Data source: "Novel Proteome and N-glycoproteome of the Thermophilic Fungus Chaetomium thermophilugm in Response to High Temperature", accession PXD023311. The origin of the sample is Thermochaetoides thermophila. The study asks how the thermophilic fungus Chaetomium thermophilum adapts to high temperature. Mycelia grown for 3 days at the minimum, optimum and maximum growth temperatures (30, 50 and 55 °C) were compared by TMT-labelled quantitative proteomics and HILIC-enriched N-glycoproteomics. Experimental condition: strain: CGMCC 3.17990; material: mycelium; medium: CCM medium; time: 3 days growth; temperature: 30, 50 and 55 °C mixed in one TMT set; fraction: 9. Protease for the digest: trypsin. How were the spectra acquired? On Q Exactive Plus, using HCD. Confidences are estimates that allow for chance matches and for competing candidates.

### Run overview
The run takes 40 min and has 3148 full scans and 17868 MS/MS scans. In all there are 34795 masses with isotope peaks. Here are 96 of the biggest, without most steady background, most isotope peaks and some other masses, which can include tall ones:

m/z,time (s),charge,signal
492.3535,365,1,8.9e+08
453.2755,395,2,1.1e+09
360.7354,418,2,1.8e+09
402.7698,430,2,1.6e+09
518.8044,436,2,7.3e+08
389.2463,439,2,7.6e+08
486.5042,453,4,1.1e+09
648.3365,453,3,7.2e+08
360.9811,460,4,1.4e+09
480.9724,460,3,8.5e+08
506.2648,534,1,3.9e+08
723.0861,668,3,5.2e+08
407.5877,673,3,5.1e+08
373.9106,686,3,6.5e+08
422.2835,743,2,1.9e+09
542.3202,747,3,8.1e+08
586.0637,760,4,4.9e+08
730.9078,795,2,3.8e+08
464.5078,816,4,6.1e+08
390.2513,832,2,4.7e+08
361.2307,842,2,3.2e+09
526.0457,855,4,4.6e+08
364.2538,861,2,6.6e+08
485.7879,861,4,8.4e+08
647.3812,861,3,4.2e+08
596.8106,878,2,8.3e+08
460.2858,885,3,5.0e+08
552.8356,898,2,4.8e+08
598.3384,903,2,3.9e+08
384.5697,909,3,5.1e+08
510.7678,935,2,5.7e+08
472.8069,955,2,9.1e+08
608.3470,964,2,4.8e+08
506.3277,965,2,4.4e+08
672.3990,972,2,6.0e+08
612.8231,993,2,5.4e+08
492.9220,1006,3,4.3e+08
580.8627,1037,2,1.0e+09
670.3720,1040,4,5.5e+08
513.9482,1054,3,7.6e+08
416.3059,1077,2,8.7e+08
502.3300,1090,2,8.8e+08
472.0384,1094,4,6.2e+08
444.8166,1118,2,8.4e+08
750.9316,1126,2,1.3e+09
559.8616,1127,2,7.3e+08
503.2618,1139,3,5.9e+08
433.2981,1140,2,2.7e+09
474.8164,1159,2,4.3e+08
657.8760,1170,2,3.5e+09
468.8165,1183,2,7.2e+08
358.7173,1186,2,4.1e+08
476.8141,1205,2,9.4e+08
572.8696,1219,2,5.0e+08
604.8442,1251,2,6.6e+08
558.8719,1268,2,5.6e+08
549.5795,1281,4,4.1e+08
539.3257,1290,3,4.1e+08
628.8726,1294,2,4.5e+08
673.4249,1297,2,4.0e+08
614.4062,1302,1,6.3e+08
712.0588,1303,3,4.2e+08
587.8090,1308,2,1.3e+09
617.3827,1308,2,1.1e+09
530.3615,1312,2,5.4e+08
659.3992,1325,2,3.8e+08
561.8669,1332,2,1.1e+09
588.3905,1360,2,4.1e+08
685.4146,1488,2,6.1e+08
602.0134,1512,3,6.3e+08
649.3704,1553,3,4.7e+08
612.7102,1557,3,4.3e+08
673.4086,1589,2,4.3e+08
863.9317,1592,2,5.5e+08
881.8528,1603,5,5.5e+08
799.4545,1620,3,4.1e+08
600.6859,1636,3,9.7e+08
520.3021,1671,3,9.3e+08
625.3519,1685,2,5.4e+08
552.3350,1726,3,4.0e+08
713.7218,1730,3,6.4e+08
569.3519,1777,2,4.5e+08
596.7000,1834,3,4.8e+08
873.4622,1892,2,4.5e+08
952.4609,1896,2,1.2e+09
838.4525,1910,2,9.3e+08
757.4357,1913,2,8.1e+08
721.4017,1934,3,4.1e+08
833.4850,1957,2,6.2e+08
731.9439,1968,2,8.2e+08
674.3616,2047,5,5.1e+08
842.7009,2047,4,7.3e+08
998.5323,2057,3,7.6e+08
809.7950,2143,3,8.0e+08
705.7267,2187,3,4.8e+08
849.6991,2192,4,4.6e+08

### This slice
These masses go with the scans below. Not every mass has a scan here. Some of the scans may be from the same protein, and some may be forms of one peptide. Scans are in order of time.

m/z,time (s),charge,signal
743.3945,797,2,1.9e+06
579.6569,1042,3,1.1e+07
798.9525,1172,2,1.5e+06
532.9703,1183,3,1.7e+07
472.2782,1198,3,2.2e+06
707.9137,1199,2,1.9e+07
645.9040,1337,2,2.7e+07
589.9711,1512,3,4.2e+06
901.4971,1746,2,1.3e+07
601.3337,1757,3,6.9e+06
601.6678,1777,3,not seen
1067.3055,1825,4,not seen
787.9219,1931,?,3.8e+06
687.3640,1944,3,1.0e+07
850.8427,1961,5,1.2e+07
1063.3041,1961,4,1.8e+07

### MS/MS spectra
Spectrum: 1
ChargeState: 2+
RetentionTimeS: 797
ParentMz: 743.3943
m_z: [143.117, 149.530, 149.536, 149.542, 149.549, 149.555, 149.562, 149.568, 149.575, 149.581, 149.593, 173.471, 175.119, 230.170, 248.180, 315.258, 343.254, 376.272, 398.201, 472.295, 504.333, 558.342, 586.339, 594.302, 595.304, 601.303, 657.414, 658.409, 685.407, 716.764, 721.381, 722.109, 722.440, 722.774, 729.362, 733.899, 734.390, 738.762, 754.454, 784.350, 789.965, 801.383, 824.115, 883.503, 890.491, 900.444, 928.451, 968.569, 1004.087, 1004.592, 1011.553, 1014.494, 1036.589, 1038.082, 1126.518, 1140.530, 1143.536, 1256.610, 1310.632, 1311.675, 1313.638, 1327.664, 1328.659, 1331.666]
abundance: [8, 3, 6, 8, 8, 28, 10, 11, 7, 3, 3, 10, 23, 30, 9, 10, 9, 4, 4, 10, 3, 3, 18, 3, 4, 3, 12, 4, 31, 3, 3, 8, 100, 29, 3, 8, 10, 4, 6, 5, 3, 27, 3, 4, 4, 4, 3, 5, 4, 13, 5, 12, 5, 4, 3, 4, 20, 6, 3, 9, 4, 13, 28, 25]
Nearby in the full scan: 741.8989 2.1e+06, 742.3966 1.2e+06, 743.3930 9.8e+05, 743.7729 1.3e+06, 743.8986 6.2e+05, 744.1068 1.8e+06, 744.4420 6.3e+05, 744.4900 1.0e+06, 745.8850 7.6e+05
Possible peptides:
  (+229.16)-IENVPTQANDR	99%
Explained peaks:
m/z 175.119: y1
m/z 230.170: intact tag
m/z 315.258: a1
m/z 343.254: b1
m/z 398.201: int PTQA
m/z 472.295: b2
m/z 558.342: a3
m/z 586.339: b3
m/z 657.414: a4
m/z 685.407: b4
m/z 734.390: parent-H2O(2+)
m/z 784.350: y7-NH3
m/z 801.383: y7
m/z 883.503: b6
m/z 900.444: y8
m/z 1014.494: y9
m/z 1126.518: y10-NH3
m/z 1143.536: y10
m/z 1311.675: b10

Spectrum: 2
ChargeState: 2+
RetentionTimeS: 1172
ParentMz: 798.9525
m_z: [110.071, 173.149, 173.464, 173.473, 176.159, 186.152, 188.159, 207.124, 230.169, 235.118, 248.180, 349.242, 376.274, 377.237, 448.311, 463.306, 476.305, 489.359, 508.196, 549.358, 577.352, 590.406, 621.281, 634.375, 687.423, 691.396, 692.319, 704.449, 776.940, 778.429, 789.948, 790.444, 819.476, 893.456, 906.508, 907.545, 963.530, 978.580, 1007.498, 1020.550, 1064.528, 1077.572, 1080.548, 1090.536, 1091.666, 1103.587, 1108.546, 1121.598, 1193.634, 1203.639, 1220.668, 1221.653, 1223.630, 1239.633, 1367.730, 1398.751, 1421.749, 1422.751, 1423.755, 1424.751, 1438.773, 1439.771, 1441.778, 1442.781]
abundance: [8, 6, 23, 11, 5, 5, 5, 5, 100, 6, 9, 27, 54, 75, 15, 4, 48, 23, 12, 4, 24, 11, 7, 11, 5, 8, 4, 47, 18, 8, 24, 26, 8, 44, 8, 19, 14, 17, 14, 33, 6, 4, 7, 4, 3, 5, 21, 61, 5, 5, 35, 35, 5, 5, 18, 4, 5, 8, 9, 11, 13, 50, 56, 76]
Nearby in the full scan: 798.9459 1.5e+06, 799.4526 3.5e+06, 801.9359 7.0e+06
Possible peptides:
  (+229.16)-FVTGGSDNTLK(+229.16)	99%
Explained peaks:
m/z 230.169: intact tag
m/z 349.242: a1
m/z 376.274: y1
m/z 377.237: b1
m/z 448.311: a2
m/z 476.305: b2
m/z 489.359: y2
m/z 549.358: a3
m/z 577.352: b3
m/z 590.406: y3
m/z 634.375: b4
m/z 687.423: y4-NH3
m/z 691.396: b5
m/z 704.449: y4
m/z 778.429: b6
m/z 789.948: parent-H2O(2+)
m/z 790.444: parent-NH3(2+)
m/z 819.476: y5
m/z 893.456: b7
m/z 906.508: y6
m/z 963.530: y7
m/z 1007.498: b8
m/z 1020.550: y8
m/z 1080.548: a9
m/z 1090.536: b9-H2O
m/z 1103.587: y9-H2O
m/z 1108.546: b9
m/z 1121.598: y9
m/z 1220.668: y10

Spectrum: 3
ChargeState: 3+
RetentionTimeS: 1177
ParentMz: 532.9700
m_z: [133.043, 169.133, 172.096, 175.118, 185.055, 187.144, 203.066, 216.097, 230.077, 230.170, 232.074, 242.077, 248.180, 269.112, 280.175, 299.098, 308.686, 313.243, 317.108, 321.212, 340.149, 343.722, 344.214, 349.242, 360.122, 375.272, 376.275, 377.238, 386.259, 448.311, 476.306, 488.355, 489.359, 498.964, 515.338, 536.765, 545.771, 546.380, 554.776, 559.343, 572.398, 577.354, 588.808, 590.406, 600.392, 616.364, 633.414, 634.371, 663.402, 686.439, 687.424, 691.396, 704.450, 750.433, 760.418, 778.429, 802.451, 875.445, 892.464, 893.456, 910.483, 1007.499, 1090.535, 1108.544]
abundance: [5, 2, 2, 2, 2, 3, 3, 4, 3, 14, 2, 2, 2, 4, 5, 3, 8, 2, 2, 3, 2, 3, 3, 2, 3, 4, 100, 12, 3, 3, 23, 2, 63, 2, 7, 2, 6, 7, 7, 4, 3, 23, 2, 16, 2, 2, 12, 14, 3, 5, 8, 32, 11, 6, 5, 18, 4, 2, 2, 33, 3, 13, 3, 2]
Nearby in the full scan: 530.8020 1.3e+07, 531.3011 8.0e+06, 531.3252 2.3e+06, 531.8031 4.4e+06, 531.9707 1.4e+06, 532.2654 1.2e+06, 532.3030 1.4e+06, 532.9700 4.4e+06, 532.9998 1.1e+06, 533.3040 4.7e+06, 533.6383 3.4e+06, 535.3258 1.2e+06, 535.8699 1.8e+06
Same neutral mass as scan 2, in a different charge state and at about the same time. The peaks in common include scan 2's b6, b7, b8, b9, y1, y2, y3 and y4.
Possible peptides:
  (+229.16)-FVTGGSDNTLK(+229.16)	99%
Explained peaks:
m/z 185.055: int SD-H2O
m/z 203.066: int SD
m/z 216.097: int NT
m/z 230.077: int DN
m/z 230.170: intact tag
m/z 299.098: int SDN-H2O
m/z 317.108: int SDN
m/z 343.722: y4-H2O(2+)
m/z 344.214: y4-NH3(2+)
m/z 349.242: a1
m/z 376.275: y1
m/z 377.238: b1
m/z 448.311: a2
m/z 476.306: b2
m/z 489.359: y2
m/z 559.343: b3-H2O
m/z 572.398: y3-H2O
m/z 577.354: b3
m/z 590.406: y3
m/z 616.364: b4-H2O
m/z 634.371: b4
m/z 663.402: a5
m/z 686.439: y4-H2O
m/z 687.424: y4-NH3
m/z 691.396: b5
m/z 704.450: y4
m/z 750.433: a6
m/z 760.418: b6-H2O
m/z 778.429: b6
m/z 802.451: y5-NH3
m/z 875.445: b7-H2O
m/z 893.456: b7
m/z 1007.499: b8
m/z 1090.535: b9-H2O
m/z 1108.544: b9

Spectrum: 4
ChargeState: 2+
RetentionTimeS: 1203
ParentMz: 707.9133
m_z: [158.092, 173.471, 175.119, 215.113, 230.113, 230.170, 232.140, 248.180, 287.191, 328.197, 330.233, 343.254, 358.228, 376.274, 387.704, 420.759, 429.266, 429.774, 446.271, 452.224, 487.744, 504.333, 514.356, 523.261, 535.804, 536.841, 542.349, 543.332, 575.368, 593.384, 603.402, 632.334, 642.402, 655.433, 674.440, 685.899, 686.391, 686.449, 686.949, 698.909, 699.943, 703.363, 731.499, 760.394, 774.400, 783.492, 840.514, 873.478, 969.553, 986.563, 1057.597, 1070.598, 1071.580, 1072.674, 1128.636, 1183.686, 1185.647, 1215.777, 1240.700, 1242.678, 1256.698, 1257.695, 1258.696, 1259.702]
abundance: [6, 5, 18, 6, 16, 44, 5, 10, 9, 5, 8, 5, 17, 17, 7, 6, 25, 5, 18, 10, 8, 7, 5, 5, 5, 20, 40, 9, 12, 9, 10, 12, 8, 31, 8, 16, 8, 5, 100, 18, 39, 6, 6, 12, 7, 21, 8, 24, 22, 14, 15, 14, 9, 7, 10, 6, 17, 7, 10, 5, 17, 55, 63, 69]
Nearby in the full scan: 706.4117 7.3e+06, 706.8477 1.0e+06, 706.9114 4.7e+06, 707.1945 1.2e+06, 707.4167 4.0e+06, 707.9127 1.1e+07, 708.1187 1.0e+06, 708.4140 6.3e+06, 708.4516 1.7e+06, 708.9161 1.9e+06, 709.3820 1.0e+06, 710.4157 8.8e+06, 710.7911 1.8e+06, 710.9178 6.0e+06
Possible peptides:
  (+229.16)-GAAILQGETLGR	99%
Explained peaks:
m/z 158.092: y1-NH3
m/z 175.119: y1
m/z 215.113: y2-NH3
m/z 230.170: intact tag
m/z 232.140: y2
m/z 287.191: b1
m/z 328.197: y3-NH3
m/z 330.233: a2
m/z 358.228: b2
m/z 429.266: b3
m/z 446.271: y4
m/z 514.356: a4
m/z 542.349: b4
m/z 632.334: y6
m/z 655.433: b5
m/z 698.909: parent-H2O(2+)
m/z 760.394: y7
m/z 783.492: b6
m/z 840.514: b7
m/z 873.478: y8
m/z 969.553: b8
m/z 986.563: y9
m/z 1057.597: y10
m/z 1070.598: b9
m/z 1128.636: y11
m/z 1183.686: b10
m/z 1240.700: b11

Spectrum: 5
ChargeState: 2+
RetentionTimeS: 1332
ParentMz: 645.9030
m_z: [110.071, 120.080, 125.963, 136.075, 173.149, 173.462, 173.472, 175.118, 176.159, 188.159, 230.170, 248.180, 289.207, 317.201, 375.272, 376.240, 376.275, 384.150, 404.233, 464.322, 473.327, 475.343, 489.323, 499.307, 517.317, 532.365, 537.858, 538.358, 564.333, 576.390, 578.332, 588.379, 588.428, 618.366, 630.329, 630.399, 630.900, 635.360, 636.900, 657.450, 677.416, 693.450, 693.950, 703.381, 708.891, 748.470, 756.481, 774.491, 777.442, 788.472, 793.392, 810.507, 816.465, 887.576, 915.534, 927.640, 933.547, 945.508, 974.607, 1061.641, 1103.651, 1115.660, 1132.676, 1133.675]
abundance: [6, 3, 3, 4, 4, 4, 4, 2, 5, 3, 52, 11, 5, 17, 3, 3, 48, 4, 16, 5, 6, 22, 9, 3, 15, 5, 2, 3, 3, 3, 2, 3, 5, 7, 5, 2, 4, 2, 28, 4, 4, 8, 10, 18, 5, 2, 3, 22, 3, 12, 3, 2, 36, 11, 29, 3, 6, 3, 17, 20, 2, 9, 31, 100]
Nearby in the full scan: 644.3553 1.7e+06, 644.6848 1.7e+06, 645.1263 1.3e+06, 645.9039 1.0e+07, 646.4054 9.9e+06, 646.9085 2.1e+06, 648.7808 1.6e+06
Possible peptides:
  (+229.16)-SSLEGLVK(+229.16)	99%
Explained peaks:
m/z 230.170: intact tag
m/z 289.207: a1
m/z 317.201: b1
m/z 376.240: a2
m/z 376.275: y1
m/z 404.233: b2
m/z 475.343: y2
m/z 489.323: a3
m/z 499.307: b3-H2O
m/z 517.317: b3
m/z 588.428: y3
m/z 636.900: parent-H2O(2+)
m/z 703.381: b5
m/z 756.481: y5-H2O
m/z 774.491: y5
m/z 788.472: a6
m/z 816.465: b6
m/z 887.576: y6
m/z 915.534: b7
m/z 974.607: y7

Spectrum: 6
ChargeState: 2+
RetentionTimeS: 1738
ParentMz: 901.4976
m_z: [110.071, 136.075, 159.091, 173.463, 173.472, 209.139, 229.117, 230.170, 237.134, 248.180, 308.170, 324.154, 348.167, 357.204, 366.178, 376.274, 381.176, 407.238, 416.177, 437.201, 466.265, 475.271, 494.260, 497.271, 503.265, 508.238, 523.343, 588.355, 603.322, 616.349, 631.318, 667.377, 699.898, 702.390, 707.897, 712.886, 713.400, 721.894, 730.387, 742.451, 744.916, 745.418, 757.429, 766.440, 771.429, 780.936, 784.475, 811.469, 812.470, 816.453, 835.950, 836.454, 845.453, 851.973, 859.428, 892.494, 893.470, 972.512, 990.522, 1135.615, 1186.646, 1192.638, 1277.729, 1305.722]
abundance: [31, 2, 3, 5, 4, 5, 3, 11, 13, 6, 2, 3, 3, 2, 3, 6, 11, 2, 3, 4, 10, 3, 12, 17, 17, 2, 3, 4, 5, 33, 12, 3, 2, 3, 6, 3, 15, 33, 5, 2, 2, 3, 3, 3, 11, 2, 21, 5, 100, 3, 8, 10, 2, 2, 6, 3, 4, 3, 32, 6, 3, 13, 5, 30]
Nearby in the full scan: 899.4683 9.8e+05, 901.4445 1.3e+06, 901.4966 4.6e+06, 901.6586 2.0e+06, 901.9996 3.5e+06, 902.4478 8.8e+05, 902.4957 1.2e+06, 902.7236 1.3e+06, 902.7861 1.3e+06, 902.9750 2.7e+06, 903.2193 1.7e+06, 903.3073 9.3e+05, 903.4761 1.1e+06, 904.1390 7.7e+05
Possible peptides:
  (+229.16)-SGELPVPPEGIHVEL	99%
Explained peaks:
m/z 110.071: imm. H
m/z 209.139: int HV-CO
m/z 229.117: int VE
m/z 230.170: intact tag
m/z 237.134: int HV
m/z 308.170: int GIH
m/z 324.154: int PPE
m/z 348.167: int HVE-H2O
m/z 366.178: int HVE
m/z 381.176: int PPEG
m/z 407.238: int GIHV
m/z 475.271: a3
m/z 494.260: int PPEGI
m/z 497.271: y4
m/z 503.265: b3
m/z 588.355: a4
m/z 616.349: b4
m/z 631.318: int PPEGIH
m/z 667.377: y6
m/z 712.886: b12-H2O(2+)
m/z 713.400: b5
m/z 721.894: b12(2+)
m/z 771.429: b13(2+)
m/z 784.475: a6
m/z 812.470: b6
m/z 835.950: b14(2+)
m/z 836.454: b14(2+) isotope
m/z 892.494: parent-H2O(2+)
m/z 893.470: y8
m/z 972.512: y9-H2O
m/z 990.522: y9
m/z 1135.615: b9
m/z 1186.646: y11
m/z 1192.638: b10
m/z 1277.729: a11
m/z 1305.722: b11

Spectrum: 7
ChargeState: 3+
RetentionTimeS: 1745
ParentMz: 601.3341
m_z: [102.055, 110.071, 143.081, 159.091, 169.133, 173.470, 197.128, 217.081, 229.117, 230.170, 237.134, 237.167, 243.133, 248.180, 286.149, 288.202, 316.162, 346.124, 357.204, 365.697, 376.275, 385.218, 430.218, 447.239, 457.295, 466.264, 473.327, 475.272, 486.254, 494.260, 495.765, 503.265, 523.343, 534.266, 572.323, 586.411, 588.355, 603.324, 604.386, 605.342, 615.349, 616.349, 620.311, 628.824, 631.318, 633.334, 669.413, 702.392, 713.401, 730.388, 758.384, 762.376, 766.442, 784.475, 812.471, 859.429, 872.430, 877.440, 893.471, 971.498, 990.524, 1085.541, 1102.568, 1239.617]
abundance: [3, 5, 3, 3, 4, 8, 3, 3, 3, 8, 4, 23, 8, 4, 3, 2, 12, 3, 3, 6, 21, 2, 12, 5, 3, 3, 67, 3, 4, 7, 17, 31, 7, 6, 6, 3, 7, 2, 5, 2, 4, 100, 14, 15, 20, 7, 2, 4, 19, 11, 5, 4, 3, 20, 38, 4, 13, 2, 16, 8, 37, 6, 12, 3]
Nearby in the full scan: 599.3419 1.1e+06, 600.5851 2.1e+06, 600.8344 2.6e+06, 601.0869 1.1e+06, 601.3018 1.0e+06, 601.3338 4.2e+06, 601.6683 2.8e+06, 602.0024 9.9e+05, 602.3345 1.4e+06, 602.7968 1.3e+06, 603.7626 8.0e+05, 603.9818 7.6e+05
Same neutral mass as scan 6, in a different charge state and at about the same time. The peaks in common include that scan's b3, b4, b5, b6, y8 and y9.
Possible peptides:
  (+229.16)-SGELPVPPEGIHVEL	90%
Explained peaks:
m/z 102.055: imm. E
m/z 110.071: imm. H
m/z 169.133: int PV-CO
m/z 197.128: int PV
m/z 229.117: int VE
m/z 230.170: intact tag
m/z 237.134: int HV
m/z 243.133: y2-H2O
m/z 447.239: y8(2+)
m/z 475.272: a3
m/z 494.260: int PPEGI
m/z 495.765: y9(2+)
m/z 503.265: b3
m/z 534.266: int PEGIH
m/z 588.355: a4
m/z 616.349: b4
m/z 631.318: int PPEGIH
m/z 633.334: int PEGIHV
m/z 713.401: b5
m/z 784.475: a6
m/z 812.471: b6
m/z 893.471: y8
m/z 990.524: y9

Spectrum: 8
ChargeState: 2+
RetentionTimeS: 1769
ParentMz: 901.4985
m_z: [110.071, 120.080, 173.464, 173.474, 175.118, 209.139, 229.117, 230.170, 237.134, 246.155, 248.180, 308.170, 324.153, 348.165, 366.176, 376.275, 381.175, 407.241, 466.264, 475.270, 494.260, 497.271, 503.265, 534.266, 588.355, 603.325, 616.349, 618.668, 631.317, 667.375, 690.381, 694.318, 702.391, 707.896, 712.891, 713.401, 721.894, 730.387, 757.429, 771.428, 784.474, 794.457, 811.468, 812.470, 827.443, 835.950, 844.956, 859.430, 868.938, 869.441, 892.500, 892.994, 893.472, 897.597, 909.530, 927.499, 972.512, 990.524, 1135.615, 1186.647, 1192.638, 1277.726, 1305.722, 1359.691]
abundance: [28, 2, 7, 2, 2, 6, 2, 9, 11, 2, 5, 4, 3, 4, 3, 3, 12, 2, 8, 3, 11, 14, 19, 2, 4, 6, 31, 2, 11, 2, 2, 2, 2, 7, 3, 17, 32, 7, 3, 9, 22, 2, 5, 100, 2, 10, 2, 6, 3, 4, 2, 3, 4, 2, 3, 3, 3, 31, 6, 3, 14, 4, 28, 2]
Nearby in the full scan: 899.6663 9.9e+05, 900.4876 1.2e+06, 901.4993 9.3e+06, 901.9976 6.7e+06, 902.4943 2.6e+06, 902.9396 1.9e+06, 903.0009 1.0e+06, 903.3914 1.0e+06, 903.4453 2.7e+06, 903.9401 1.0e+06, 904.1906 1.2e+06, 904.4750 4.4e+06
Same precursor as scan 6. Shared peaks include that scan's b12(2+), b13(2+), b14(2+), y4, y6, y8, y9 and y11.
Possible peptides:
  (+229.16)-SGELPVPPEGIHVEL	99%
Explained peaks:
m/z 110.071: imm. H
m/z 209.139: int HV-CO
m/z 229.117: int VE
m/z 230.170: intact tag
m/z 237.134: int HV
m/z 308.170: int GIH
m/z 324.153: int PPE
m/z 348.165: int HVE-H2O
m/z 366.176: int HVE
m/z 381.175: int PPEG
m/z 407.241: int GIHV
m/z 475.270: a3
m/z 494.260: int PPEGI
m/z 497.271: y4
m/z 503.265: b3
m/z 534.266: int PEGIH
m/z 588.355: a4
m/z 616.349: b4
m/z 631.317: int PPEGIH
m/z 667.375: y6
m/z 712.891: b12-H2O(2+)
m/z 713.401: b5
m/z 721.894: b12(2+)
m/z 771.428: b13(2+)
m/z 784.474: a6
m/z 794.457: b6-H2O
m/z 812.470: b6
m/z 835.950: b14(2+)
m/z 892.500: parent-H2O(2+)
m/z 892.994: parent-H2O(2+) isotope
m/z 893.472: y8
m/z 909.530: b7
m/z 972.512: y9-H2O
m/z 990.524: y9
m/z 1135.615: b9
m/z 1186.647: y11
m/z 1192.638: b10
m/z 1277.726: a11
m/z 1305.722: b11

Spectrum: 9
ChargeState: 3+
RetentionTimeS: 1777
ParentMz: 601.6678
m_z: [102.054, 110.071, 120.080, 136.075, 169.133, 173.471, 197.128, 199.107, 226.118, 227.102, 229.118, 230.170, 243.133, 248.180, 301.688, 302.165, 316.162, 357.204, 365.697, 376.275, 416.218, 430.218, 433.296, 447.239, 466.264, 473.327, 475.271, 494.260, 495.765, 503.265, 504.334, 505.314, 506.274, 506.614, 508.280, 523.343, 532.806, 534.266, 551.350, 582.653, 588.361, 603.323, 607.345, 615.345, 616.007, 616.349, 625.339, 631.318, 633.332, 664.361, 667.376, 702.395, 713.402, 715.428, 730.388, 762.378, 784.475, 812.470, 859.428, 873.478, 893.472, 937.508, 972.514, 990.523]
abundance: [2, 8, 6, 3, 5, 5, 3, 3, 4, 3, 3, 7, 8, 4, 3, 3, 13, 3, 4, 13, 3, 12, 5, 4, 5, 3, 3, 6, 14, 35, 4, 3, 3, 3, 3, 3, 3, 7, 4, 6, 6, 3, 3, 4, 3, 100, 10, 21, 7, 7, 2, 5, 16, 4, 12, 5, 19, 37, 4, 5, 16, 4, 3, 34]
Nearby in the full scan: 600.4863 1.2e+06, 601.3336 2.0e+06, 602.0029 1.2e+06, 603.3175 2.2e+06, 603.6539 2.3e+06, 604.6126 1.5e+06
Possible peptides:
  (+229.16)-SGELPVPPEGIHVEL with an M+1 precursor	90%
Explained peaks:
m/z 102.054: imm. E
m/z 110.071: imm. H
m/z 169.133: int PV-CO
m/z 197.128: int PV
m/z 199.107: int PE-CO
m/z 227.102: int PE
m/z 229.118: int VE
m/z 230.170: intact tag
m/z 243.133: y2-H2O
m/z 447.239: y8(2+)
m/z 475.271: a3
m/z 494.260: int PPEGI
m/z 495.765: y9(2+)
m/z 503.265: b3
m/z 534.266: int PEGIH
m/z 616.349: b4
m/z 631.318: int PPEGIH
m/z 633.332: int PEGIHV
m/z 667.376: y6
m/z 713.402: b5
m/z 784.475: a6
m/z 812.470: b6
m/z 893.472: y8
m/z 972.514: y9-H2O
m/z 990.523: y9

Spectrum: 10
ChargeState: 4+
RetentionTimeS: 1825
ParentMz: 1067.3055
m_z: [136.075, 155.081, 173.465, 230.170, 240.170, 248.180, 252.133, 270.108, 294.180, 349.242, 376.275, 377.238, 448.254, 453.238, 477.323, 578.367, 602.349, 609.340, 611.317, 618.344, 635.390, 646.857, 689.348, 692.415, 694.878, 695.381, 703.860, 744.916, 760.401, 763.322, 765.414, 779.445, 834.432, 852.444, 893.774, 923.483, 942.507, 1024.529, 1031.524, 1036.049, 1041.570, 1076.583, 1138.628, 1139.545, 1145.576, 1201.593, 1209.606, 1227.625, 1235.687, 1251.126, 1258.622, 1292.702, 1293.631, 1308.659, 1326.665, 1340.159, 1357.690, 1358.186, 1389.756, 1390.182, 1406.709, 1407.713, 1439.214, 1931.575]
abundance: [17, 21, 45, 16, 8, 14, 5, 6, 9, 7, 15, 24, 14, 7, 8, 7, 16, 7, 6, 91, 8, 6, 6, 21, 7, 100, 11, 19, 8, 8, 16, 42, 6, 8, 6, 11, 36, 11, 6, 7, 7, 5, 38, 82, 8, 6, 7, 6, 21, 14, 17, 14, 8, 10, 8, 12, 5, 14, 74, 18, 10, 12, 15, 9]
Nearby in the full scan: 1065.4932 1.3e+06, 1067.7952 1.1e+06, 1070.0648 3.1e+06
Possible peptides:
  (+229.16)-FPGAYSATDPGILVNIHSAM(+15.99)NNYVVPGPPVYSGGTTK(+229.16)	99%
Explained peaks:
m/z 136.075: imm. Y
m/z 155.081: int PG
m/z 230.170: intact tag
m/z 252.133: int PGP
m/z 270.108: int DPG
m/z 294.180: int PPV
m/z 349.242: a1
m/z 376.275: y1
m/z 377.238: b1
m/z 448.254: int PGPPV
m/z 477.323: y2
m/z 578.367: y3
m/z 602.349: b4
m/z 609.340: y10-H2O(2+)
m/z 611.317: int PGPPVY
m/z 618.344: y10(2+)
m/z 635.390: y4
m/z 646.857: y11(2+)
m/z 692.415: y5
m/z 695.381: y12(2+)
m/z 744.916: y13(2+)
m/z 765.414: b5
m/z 779.445: y6
m/z 834.432: b6-H2O
m/z 852.444: b6
m/z 923.483: b7
m/z 942.507: y7
m/z 1024.529: b8
m/z 1041.570: y8
m/z 1138.628: y9
m/z 1139.545: b9
m/z 1201.593: b21(2+)
m/z 1235.687: y10
m/z 1258.622: b22(2+)
m/z 1292.702: y11
m/z 1293.631: b11
m/z 1340.159: b23(2+)
m/z 1389.756: y12
m/z 1406.709: b12
m/z 1407.713: b12 isotope
m/z 1439.214: b25(2+)

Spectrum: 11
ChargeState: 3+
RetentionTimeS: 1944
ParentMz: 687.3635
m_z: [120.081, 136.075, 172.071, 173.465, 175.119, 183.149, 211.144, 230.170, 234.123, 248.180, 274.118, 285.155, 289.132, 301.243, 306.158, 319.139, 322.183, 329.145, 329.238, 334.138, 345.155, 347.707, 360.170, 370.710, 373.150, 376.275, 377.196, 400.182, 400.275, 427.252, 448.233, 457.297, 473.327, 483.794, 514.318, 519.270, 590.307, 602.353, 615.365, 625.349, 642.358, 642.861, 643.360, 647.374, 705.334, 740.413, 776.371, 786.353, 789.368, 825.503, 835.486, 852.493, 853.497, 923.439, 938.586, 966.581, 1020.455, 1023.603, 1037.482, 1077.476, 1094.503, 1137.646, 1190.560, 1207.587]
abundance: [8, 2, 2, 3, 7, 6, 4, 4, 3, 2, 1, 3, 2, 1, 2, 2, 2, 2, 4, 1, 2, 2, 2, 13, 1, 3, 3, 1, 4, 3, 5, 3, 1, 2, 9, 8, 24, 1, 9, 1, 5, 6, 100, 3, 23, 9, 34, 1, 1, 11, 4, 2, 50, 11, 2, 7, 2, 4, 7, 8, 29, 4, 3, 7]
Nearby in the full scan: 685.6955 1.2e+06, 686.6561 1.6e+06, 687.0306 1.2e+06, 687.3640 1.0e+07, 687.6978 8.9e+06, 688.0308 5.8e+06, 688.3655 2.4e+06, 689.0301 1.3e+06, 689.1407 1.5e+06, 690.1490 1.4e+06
Possible peptides:
  (+229.16)-VAGGEPLLGNFADAAAAMR	99%
Explained peaks:
m/z 120.081: imm. F
m/z 172.071: int GN
m/z 175.119: y1
m/z 183.149: int PL-CO
m/z 211.144: int PL
m/z 230.170: intact tag
m/z 285.155: int LGN
m/z 289.132: y2-NH3
m/z 301.243: a1
m/z 306.158: y2
m/z 319.139: int GNF
m/z 329.145: int ADAA
m/z 329.238: b1
m/z 334.138: int FAD
m/z 360.170: y3-NH3
m/z 377.196: y3
m/z 400.275: b2
m/z 448.233: y4
m/z 457.297: b3
m/z 514.318: b4
m/z 519.270: y5
m/z 590.307: y6
m/z 615.365: a5
m/z 625.349: b5-H2O
m/z 642.358: int PLLGNF
m/z 643.360: b5
m/z 705.334: y7
m/z 740.413: b6
m/z 776.371: y8
m/z 825.503: a7
m/z 835.486: b7-H2O
m/z 853.497: b7
m/z 923.439: y9
m/z 938.586: a8
m/z 966.581: b8
m/z 1020.455: y10-NH3
m/z 1023.603: b9
m/z 1037.482: y10
m/z 1077.476: y11-NH3
m/z 1094.503: y11
m/z 1137.646: b10
m/z 1190.560: y12-NH3
m/z 1207.587: y12

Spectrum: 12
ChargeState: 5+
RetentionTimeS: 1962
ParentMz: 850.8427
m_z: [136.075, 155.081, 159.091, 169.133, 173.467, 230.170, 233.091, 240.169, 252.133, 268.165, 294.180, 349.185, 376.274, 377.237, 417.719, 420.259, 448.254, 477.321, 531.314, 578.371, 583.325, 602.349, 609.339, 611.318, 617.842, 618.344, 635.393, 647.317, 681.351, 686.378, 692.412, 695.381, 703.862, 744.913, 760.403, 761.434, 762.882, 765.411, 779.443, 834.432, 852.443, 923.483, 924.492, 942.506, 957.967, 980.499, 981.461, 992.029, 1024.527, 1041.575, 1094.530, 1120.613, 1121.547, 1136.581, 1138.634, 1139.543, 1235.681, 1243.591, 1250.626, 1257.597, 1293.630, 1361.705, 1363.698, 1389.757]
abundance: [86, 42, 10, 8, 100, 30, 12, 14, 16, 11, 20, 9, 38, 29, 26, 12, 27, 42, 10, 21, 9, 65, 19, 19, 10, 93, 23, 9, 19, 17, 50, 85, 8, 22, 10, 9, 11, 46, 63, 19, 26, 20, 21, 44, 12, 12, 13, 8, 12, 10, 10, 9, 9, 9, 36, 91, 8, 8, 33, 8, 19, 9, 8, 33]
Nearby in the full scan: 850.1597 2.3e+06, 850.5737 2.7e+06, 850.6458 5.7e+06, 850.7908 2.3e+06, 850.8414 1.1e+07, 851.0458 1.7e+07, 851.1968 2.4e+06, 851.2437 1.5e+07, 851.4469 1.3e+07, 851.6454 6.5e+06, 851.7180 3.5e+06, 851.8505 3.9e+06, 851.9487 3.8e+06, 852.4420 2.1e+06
Compared with scan 10, the neutral mass is about 16.02 Da lighter. The peaks in common include scan 10's y7, y8, y9, y10, y10(2+), y12, y12(2+) and y13(2+). Moved by the same mass, divided by the ion's charge: scan 10's b22(2+) to 1250.626.
Possible peptides:
  (+229.16)-FPGAYSATDPGILVNIHSAMNNYVVPGPPVYSGGTTK(+229.16)	99%
Explained peaks:
m/z 136.075: imm. Y
m/z 155.081: int PG
m/z 230.170: intact tag
m/z 252.133: int PGP
m/z 268.165: int PGI
m/z 294.180: int PPV
m/z 349.185: int PGPP
m/z 376.274: y1
m/z 377.237: b1
m/z 448.254: int PGPPV
m/z 477.321: y2
m/z 531.314: b3
m/z 578.371: y3
m/z 602.349: b4
m/z 609.339: y10-H2O(2+)
m/z 611.318: int PGPPVY
m/z 618.344: y10(2+)
m/z 635.393: y4
m/z 686.378: y12-H2O(2+)
m/z 692.412: y5
m/z 695.381: y12(2+)
m/z 744.913: y13(2+)
m/z 761.434: y6-H2O
m/z 765.411: b5
m/z 779.443: y6
m/z 834.432: b6-H2O
m/z 852.443: b6
m/z 923.483: b7
m/z 924.492: y7-H2O
m/z 942.506: y7
m/z 992.029: b17(2+)
m/z 1024.527: b8
m/z 1041.575: y8
m/z 1120.613: y9-H2O
m/z 1121.547: b9-H2O
m/z 1136.581: b20(2+)
m/z 1138.634: y9
m/z 1235.681: y10
m/z 1250.626: b22(2+)
m/z 1293.630: b11
m/z 1389.757: y12

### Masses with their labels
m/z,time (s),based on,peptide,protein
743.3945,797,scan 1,(+229.16)-IENVPTQANDR,Peptidyl-prolyl cis-trans isomerase (G0S7F1)
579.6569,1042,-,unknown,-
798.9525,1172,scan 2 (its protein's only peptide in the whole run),(+229.16)-FVTGGSDNTLK(+229.16),SEC13 (rests on one peptide)
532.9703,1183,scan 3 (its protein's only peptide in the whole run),(+229.16)-FVTGGSDNTLK(+229.16),SEC13 (rests on one peptide)
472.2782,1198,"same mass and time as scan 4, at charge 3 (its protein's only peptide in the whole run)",(+229.16)-GAAILQGETLGR,Cellular morphogenesis protein (G0RZM5) (rests on one peptide)
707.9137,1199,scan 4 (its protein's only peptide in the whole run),(+229.16)-GAAILQGETLGR,Cellular morphogenesis protein (G0RZM5) (rests on one peptide)
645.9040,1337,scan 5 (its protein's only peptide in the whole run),(+229.16)-SSLEGLVK(+229.16),Uncharacterized protein (G0RZQ7) (rests on one peptide)
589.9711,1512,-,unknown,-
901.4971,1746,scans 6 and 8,(+229.16)-SGELPVPPEGIHVEL,Peptidyl-prolyl cis-trans isomerase (G0S7F1)
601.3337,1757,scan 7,(+229.16)-SGELPVPPEGIHVEL,Peptidyl-prolyl cis-trans isomerase (G0S7F1)
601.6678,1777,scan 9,(+229.16)-SGELPVPPEGIHVEL with an M+1 precursor,Peptidyl-prolyl cis-trans isomerase (G0S7F1)
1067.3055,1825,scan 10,(+229.16)-FPGAYSATDPGILVNIHSAM(+15.99)NNYVVPGPPVYSGGTTK(+229.16),lytic cellulose monooxygenase (C4-dehydrogenating) (G0S408)
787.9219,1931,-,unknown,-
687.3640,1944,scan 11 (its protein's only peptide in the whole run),(+229.16)-VAGGEPLLGNFADAAAAMR,Late endosomal/lysosomal adaptor and MAPK and MTOR activator-like protein (G0SEM8) (rests on one peptide)
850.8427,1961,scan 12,(+229.16)-FPGAYSATDPGILVNIHSAMNNYVVPGPPVYSGGTTK(+229.16),lytic cellulose monooxygenase (C4-dehydrogenating) (G0S408)
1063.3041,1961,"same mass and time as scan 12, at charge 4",(+229.16)-FPGAYSATDPGILVNIHSAMNNYVVPGPPVYSGGTTK(+229.16),lytic cellulose monooxygenase (C4-dehydrogenating) (G0S408)

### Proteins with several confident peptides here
- Scans 1, 6, 7, 8 and 9: 2 peptides of Peptidyl-prolyl cis-trans isomerase (CTHT_0027920, G0S7F1, Chaetomium thermophilum). These scans cover residues 173-183 and 193-207 of its 207 residues.